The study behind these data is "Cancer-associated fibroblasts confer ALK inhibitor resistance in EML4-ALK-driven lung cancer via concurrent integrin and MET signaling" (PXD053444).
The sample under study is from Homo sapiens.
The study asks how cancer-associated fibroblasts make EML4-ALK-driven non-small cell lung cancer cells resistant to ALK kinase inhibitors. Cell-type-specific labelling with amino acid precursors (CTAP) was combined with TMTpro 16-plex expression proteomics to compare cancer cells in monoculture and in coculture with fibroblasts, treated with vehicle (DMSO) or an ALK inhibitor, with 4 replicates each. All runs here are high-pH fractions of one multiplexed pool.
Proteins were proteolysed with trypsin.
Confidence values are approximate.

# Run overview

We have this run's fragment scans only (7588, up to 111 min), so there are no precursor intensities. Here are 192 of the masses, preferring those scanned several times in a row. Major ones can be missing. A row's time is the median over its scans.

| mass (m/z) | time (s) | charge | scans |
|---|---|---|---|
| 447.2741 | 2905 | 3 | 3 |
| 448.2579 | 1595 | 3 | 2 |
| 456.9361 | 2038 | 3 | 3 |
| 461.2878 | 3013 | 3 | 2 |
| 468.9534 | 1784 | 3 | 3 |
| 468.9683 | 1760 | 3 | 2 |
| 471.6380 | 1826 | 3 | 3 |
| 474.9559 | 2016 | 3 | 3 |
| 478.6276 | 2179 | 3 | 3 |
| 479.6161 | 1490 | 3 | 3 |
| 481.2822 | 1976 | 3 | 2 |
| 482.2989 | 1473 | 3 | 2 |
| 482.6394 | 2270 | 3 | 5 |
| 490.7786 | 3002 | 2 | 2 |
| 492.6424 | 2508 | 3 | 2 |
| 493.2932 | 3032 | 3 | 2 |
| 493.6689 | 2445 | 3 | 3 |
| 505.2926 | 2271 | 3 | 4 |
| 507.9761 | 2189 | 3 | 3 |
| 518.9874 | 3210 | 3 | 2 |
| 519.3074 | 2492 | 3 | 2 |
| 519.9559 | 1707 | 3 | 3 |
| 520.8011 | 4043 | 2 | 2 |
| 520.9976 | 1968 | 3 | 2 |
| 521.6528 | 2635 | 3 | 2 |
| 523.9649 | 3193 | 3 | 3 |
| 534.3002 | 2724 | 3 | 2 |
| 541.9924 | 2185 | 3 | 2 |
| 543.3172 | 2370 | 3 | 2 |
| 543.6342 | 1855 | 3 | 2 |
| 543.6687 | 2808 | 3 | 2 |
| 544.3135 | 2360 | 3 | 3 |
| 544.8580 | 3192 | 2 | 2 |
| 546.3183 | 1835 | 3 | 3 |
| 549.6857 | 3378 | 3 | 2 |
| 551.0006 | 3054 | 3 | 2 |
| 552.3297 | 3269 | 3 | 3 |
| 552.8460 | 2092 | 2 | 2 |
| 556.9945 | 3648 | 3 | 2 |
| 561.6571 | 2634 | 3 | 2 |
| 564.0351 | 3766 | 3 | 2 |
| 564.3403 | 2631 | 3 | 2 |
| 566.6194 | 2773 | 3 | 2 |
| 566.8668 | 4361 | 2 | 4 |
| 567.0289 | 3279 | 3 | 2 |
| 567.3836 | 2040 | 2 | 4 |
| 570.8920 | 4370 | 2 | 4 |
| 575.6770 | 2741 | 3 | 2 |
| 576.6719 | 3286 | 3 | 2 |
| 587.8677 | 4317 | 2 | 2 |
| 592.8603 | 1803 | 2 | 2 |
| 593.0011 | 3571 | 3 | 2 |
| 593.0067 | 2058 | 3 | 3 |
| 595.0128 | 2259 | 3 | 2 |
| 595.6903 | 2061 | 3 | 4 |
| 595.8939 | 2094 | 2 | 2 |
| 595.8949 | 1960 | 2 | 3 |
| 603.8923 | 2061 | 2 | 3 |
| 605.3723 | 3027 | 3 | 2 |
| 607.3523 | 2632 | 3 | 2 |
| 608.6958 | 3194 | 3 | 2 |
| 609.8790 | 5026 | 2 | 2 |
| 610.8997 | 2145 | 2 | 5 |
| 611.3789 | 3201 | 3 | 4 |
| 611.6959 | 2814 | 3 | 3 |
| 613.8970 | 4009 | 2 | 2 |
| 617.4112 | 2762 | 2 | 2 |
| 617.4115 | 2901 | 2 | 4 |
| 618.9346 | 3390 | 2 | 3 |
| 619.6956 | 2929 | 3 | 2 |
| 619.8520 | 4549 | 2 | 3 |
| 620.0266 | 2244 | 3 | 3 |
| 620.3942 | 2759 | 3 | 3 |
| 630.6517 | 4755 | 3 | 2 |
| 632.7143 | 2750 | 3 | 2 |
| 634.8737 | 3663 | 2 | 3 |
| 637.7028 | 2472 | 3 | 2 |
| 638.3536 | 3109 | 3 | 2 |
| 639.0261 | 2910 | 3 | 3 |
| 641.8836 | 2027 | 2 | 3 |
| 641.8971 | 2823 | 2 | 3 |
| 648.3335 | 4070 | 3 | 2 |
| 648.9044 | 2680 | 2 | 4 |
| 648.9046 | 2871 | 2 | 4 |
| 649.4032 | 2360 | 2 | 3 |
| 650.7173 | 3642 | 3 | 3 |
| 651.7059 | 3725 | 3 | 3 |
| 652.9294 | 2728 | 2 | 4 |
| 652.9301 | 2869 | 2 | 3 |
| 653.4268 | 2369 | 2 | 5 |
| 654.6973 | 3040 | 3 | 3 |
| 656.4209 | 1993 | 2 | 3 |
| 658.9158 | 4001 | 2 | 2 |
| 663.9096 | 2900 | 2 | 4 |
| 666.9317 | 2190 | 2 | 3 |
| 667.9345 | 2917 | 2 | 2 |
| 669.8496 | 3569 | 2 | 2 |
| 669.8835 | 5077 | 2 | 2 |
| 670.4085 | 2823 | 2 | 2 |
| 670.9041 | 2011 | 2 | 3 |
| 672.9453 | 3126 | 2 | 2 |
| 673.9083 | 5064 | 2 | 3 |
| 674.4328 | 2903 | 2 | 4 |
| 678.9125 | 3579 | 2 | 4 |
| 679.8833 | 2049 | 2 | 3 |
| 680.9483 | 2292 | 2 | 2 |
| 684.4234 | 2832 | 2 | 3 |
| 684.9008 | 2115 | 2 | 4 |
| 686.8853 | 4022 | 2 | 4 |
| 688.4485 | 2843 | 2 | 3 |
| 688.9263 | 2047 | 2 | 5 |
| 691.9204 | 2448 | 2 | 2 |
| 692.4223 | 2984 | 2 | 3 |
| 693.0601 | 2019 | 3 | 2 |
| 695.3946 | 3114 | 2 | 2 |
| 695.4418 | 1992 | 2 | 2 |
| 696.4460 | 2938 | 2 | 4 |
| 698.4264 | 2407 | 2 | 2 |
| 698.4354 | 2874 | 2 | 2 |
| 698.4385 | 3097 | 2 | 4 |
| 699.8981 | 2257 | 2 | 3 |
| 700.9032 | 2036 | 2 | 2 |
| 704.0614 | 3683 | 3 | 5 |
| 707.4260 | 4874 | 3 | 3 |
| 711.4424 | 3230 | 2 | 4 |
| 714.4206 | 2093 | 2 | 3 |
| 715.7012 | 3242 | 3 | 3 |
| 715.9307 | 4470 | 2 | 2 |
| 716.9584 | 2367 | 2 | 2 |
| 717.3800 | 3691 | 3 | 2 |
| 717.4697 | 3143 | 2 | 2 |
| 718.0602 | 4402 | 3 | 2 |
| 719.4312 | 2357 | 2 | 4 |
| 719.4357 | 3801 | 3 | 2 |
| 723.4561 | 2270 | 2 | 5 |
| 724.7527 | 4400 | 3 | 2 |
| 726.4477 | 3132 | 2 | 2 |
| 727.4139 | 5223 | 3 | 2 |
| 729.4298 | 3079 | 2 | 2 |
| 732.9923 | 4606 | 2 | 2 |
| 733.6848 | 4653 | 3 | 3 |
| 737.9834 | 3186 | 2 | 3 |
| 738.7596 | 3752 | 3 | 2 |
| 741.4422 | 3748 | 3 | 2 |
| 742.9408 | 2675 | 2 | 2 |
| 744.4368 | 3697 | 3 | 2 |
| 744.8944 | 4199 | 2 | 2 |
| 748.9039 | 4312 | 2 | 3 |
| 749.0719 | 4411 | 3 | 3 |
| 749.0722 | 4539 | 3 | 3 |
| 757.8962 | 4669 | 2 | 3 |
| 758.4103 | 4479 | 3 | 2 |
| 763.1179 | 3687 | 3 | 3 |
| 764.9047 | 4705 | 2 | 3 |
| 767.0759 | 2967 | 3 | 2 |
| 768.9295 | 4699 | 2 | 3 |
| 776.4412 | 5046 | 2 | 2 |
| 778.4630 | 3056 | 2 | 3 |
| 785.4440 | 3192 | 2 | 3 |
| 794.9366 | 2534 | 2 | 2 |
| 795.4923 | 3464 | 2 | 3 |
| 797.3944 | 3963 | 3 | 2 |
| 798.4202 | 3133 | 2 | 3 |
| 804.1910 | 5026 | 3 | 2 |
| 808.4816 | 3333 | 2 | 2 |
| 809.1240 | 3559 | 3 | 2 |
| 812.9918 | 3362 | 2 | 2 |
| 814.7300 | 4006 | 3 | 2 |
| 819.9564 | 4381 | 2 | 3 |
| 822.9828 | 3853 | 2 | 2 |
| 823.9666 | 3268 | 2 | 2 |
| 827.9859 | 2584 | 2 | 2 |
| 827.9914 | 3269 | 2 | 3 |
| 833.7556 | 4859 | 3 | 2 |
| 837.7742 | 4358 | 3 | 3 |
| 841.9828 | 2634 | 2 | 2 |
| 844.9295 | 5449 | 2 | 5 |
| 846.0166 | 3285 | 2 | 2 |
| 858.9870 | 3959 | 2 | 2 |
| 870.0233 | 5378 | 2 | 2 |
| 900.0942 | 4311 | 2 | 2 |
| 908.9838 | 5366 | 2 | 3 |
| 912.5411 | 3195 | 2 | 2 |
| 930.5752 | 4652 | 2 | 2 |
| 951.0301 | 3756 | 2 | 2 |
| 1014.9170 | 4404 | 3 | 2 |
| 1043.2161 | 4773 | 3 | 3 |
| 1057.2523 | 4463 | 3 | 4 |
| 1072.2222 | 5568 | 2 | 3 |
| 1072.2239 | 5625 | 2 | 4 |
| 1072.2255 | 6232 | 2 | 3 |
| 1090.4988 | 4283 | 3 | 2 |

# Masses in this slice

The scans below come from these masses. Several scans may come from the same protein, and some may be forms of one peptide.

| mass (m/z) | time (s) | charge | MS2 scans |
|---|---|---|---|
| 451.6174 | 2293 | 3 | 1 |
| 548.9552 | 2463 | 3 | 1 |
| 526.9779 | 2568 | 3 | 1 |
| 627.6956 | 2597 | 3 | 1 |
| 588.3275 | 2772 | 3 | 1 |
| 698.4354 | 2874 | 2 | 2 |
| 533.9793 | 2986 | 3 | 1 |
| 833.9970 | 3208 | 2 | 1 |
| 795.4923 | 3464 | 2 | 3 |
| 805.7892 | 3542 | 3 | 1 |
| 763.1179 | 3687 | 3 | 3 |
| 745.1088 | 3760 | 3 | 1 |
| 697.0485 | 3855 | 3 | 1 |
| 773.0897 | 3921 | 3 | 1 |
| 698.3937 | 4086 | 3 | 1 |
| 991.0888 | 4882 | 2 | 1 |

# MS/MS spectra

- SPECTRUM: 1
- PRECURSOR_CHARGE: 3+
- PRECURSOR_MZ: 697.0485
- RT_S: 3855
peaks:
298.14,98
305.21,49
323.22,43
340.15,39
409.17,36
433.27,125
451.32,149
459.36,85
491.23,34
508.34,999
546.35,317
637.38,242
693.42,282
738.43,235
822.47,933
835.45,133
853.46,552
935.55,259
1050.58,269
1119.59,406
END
Possible sequences:
- [+304.2071]-QLFEIDSVDTEGK[+304.2071] | 0.99
Ions assigned: 305.21 -> whole tag; 433.27 -> b1; 451.32 -> y1; 508.34 -> y2; 637.38 -> y3; 693.42 -> b3; 738.43 -> y4; 822.47 -> b4; 835.45 -> y5-H2O; 853.46 -> y5; 935.55 -> b5; 1050.58 -> b6; 1119.59 -> b7-H2O

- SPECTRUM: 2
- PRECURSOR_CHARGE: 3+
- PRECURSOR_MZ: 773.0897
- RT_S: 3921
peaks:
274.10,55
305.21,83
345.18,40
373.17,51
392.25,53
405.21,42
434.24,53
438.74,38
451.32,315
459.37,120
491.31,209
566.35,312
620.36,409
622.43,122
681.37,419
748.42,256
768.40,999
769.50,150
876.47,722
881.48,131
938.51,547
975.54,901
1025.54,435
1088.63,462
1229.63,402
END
Possible sequences:
- [+304.2071]-SVEQQVIGFSGLSDDK[+304.2071] | 0.99
Ions assigned: 305.21 -> whole tag; 345.18 -> int SGLS; 392.25 -> b1; 405.21 -> int IGFS; 451.32 -> y1; 491.31 -> b2; 566.35 -> y2; 620.36 -> b3; 681.37 -> y3; 748.42 -> b4; 768.40 -> y4; 876.47 -> b5; 881.48 -> y5; 938.51 -> y6; 975.54 -> b6; 1025.54 -> y7; 1088.63 -> b7; 1229.63 -> y9

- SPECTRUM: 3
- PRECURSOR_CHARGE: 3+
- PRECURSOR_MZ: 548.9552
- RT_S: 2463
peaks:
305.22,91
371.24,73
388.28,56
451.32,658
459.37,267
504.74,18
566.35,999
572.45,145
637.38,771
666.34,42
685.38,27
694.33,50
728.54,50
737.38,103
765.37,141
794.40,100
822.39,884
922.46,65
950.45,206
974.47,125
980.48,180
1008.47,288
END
Possible sequences:
- TLRYC[+57.0215]AGWADK[+304.2071] | 0.99
Ions assigned: 371.24 -> b3; 451.32 -> y1; 504.74 -> b8++; 566.35 -> y2; 637.38 -> y3; 666.34 -> a5; 694.33 -> b5; 737.38 -> a6; 765.37 -> b6; 794.40 -> a7; 822.39 -> b7; 980.48 -> a8; 1008.47 -> b8

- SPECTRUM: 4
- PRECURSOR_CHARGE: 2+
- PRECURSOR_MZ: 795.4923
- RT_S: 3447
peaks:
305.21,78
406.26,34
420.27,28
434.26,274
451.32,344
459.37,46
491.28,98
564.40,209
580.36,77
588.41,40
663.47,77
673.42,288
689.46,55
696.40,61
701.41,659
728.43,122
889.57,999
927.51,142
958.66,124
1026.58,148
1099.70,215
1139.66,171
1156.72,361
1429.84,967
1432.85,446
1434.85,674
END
Possible sequences:
- [+304.2071]-EGPIPEVLK[+304.2071] | 0.99
Ions assigned: 305.21 -> whole tag; 406.26 -> a1; 434.26 -> b1; 451.32 -> y1; 491.28 -> b2; 564.40 -> y2; 663.47 -> y3; 673.42 -> a4; 701.41 -> b4; 889.57 -> y5; 927.51 -> b6; 1026.58 -> b7; 1099.70 -> y7; 1139.66 -> b8; 1156.72 -> y8

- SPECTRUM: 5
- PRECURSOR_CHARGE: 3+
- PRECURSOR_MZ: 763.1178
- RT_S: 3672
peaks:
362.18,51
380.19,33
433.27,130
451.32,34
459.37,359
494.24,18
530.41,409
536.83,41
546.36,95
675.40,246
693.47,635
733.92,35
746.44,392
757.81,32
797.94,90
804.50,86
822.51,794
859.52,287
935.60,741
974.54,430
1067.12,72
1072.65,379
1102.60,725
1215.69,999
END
Possible sequences: none found

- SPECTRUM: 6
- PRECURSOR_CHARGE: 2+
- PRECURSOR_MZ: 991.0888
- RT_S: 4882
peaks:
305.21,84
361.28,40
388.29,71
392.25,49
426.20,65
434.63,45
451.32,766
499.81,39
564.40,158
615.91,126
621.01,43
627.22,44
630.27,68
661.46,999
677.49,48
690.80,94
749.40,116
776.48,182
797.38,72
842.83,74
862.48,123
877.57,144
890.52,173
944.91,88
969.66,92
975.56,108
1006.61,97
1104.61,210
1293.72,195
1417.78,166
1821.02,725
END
Possible sequences:
- [+304.2071]-SVEELLEAELLK[+304.2071] | 0.99
Ions assigned: 305.21 -> whole tag; 392.25 -> b1; 451.32 -> y1; 564.40 -> y2; 677.49 -> y3; 749.40 -> b4; 862.48 -> b5; 877.57 -> y5; 975.56 -> b6; 1006.61 -> y6; 1104.61 -> b7; 1417.78 -> b10

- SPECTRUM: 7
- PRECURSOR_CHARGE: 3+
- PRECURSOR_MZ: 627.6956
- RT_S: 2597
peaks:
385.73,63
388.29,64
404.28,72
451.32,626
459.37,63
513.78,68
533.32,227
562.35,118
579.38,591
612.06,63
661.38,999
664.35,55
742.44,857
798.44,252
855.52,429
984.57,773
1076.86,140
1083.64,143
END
Possible sequences:
- [+304.2071]-VEQHVELYQK[+304.2071] | 0.99
Ions assigned: 404.28 -> b1; 451.32 -> y1; 513.78 -> b6++; 533.32 -> b2; 562.35 -> y2-NH3; 579.38 -> y2; 661.38 -> b3; 742.44 -> y3; 798.44 -> b4; 855.52 -> y4; 984.57 -> y5; 1083.64 -> y6

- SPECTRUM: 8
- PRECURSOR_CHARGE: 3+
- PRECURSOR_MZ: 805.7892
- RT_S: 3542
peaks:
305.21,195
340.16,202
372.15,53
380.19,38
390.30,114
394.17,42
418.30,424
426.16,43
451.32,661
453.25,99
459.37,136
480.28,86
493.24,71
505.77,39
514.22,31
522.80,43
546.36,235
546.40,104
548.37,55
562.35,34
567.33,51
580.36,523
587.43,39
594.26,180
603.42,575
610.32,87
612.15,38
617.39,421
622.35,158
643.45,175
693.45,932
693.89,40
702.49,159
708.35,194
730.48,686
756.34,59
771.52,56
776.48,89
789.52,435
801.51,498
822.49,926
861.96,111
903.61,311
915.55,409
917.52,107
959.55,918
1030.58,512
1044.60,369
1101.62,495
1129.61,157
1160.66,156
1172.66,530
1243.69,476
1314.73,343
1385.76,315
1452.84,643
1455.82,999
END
Possible sequences:
- [+304.2071]-LQALANEQAAAAHELEK[+304.2071] | 0.99
Ions assigned: 305.21 -> whole tag; 372.15 -> int NEQ; 380.19 -> int HEL; 390.30 -> a1; 418.30 -> b1; 451.32 -> y1; 480.28 -> y5++; 546.36 -> b2; 562.35 -> y2-H2O; 580.36 -> y2; 617.39 -> b3; 622.35 -> y9++; 693.45 -> y3; 730.48 -> b4; 801.51 -> b5; 822.49 -> y4; 861.96 -> b14++; 915.55 -> b6; 959.55 -> y5; 1030.58 -> y6; 1044.60 -> b7; 1101.62 -> y7; 1172.66 -> b8; 1243.69 -> b9; 1314.73 -> b10; 1385.76 -> b11

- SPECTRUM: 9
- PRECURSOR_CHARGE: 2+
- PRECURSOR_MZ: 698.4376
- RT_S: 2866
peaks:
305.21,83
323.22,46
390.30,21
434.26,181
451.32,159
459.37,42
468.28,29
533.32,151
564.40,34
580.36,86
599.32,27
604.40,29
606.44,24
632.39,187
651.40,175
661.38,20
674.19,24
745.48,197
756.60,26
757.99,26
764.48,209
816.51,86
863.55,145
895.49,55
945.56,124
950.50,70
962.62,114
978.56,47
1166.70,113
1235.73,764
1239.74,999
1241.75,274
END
Possible sequences:
- [+304.2071]-EVVLAEK[+304.2071] | 0.90
Ions assigned: 305.21 -> whole tag; 434.26 -> b1; 451.32 -> y1; 533.32 -> b2; 580.36 -> y2; 604.40 -> a3; 632.39 -> b3; 651.40 -> y3; 745.48 -> b4; 764.48 -> y4; 816.51 -> b5; 863.55 -> y5; 945.56 -> b6; 962.62 -> y6

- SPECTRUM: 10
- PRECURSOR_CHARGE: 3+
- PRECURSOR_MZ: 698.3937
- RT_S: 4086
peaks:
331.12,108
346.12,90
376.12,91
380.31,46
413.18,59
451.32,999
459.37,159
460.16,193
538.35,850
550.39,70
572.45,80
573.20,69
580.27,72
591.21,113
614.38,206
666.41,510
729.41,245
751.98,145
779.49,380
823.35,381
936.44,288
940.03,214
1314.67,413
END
Possible sequences:
- NTDEMVELRILLQSK[+304.2071] | 0.99
Ions assigned: 331.12 -> b3; 346.12 -> int TDE; 376.12 -> int DEM; 451.32 -> y1; 460.16 -> b4; 538.35 -> y2; 573.20 -> b5-H2O; 591.21 -> b5; 666.41 -> y3; 751.98 -> y10++; 779.49 -> y4; 1314.67 -> b11

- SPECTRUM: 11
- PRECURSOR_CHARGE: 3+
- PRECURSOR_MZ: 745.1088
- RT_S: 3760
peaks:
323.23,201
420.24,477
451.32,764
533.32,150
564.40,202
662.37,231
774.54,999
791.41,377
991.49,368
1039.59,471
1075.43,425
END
Possible sequences:
- [+304.2071]-DLEEAEGRLAAPLLK[+304.2071] | 0.99
Ions assigned: 420.24 -> b1; 451.32 -> y1; 533.32 -> b2; 564.40 -> y2; 662.37 -> b3; 774.54 -> y4; 791.41 -> b4; 991.49 -> b6

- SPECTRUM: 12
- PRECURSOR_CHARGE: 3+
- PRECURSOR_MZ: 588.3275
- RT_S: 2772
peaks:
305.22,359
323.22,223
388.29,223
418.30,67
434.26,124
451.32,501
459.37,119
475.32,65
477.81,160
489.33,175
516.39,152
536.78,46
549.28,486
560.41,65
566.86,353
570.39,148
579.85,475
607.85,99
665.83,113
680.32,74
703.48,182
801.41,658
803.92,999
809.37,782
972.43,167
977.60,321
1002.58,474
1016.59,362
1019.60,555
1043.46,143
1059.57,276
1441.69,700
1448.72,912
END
Possible sequences:
- [+304.2071]-EDMEYALRK[+304.2071] | 0.99
Ions assigned: 305.22 -> whole tag; 434.26 -> b1; 451.32 -> y1; 477.81 -> y5++; 549.28 -> b2; 607.85 -> y7++; 680.32 -> b3; 703.48 -> y3-NH3; 809.37 -> b4; 972.43 -> b5; 1043.46 -> b6

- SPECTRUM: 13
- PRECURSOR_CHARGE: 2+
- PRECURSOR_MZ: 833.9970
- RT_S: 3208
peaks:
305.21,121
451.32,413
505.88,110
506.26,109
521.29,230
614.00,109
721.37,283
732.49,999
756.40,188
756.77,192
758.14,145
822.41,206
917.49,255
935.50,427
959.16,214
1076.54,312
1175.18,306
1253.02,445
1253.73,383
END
Possible sequences:
- [+304.2071]-TDAETLPALK[+304.2071] | 0.99
Ions assigned: 305.21 -> whole tag; 451.32 -> y1; 521.29 -> b2; 721.37 -> b4; 732.49 -> y4; 822.41 -> b5; 917.49 -> b6-H2O; 935.50 -> b6

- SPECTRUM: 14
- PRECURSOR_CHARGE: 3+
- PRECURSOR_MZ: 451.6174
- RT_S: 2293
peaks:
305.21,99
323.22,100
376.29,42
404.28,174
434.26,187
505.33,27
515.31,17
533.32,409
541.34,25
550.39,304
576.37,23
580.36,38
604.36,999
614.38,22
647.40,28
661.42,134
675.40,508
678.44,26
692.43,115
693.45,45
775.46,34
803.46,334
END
Possible sequences:
- [+304.2071]-EVAAQVK[+304.2071] | 0.95
Ions assigned: 305.21 -> whole tag; 434.26 -> b1; 505.33 -> a2; 515.31 -> b2-H2O; 533.32 -> b2; 550.39 -> y2; 576.37 -> a3; 604.36 -> b3; 661.42 -> y3-NH3; 675.40 -> b4; 678.44 -> y3; 775.46 -> a5; 803.46 -> b5

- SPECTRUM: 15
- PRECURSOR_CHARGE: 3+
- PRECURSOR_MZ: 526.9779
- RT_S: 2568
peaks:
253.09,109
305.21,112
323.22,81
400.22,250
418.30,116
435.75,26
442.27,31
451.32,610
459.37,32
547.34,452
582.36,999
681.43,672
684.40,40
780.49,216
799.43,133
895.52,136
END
Possible sequences:
- [+304.2071]-IEHDVVMK[+304.2071] | 0.99
Ions assigned: 253.09 -> int HD; 305.21 -> whole tag; 400.22 -> b4++; 418.30 -> b1; 451.32 -> y1; 547.34 -> b2; 582.36 -> y2; 681.43 -> y3; 684.40 -> b3; 780.49 -> y4; 799.43 -> b4; 895.52 -> y5

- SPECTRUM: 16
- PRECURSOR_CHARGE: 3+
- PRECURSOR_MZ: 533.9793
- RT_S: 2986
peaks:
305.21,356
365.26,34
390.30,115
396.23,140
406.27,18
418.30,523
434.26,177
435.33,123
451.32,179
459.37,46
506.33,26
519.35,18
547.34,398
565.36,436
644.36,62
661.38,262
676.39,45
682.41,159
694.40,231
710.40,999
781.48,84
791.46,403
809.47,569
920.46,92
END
Possible sequences:
- [+304.2071]-ELYVPENK[+304.2071] | 0.99
Ions assigned: 305.21 -> whole tag; 396.23 -> y4++; 406.27 -> a1; 434.26 -> b1; 451.32 -> y1; 519.35 -> a2; 547.34 -> b2; 565.36 -> y2; 676.39 -> y3-H2O; 682.41 -> a3; 694.40 -> y3; 710.40 -> b3; 781.48 -> a4; 791.46 -> y4; 809.47 -> b4

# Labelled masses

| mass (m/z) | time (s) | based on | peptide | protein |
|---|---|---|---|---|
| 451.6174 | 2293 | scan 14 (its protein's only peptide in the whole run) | [+304.2071]-EVAAQVK[+304.2071] | PARK7 (rests on one peptide) |
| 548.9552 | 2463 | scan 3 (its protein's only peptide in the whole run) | TLRYC[+57.0215]AGWADK[+304.2071] | ALDH1A1 (rests on one peptide) |
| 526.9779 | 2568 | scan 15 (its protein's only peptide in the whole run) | [+304.2071]-IEHDVVMK[+304.2071] | C19orf53 (rests on one peptide) |
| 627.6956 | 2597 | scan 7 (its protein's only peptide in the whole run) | [+304.2071]-VEQHVELYQK[+304.2071] | TGFB1 (rests on one peptide) |
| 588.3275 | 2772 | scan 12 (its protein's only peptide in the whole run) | [+304.2071]-EDMEYALRK[+304.2071] | SRSF9 (rests on one peptide) |
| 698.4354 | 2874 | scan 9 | [+304.2071]-EVVLAEK[+304.2071] | - |
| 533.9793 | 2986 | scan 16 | [+304.2071]-ELYVPENK[+304.2071] | PAPSS1 |
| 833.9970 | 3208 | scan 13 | [+304.2071]-TDAETLPALK[+304.2071] | PAPSS1 |
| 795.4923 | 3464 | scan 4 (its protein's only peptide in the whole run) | [+304.2071]-EGPIPEVLK[+304.2071] | CTSD (rests on one peptide) |
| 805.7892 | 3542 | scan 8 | [+304.2071]-LQALANEQAAAAHELEK[+304.2071] | KTN1 |
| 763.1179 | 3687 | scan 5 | unlabelled | - |
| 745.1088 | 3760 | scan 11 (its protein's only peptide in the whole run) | [+304.2071]-DLEEAEGRLAAPLLK[+304.2071] | ALDH18A1 (rests on one peptide) |
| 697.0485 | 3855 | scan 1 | [+304.2071]-QLFEIDSVDTEGK[+304.2071] | BAG5 |
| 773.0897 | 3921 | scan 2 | [+304.2071]-SVEQQVIGFSGLSDDK[+304.2071] | BAG5 |
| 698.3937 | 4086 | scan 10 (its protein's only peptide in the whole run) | NTDEMVELRILLQSK[+304.2071] | HNRNPK (rests on one peptide) |
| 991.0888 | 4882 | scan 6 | [+304.2071]-SVEELLEAELLK[+304.2071] | KTN1 |

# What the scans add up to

- Scans 1 and 2: 2 peptides of BAG family molecular chaperone regulator 5 (BAG5, Q9UL15). These scans cover residues 22-37 and 49-61 of its 447 residues.
- Scans 6 and 8: 2 peptides of Kinectin (KTN1, Q86UP2). These scans cover residues 654-670 and 812-823 of its 1357 residues.
- Scans 13 and 16: 2 peptides of Bifunctional 3'-phosphoadenosine 5'-phosphosulfate synthase 1 (PAPSS1, O43252). These scans cover residues 236-243 and 249-258 of its 624 residues.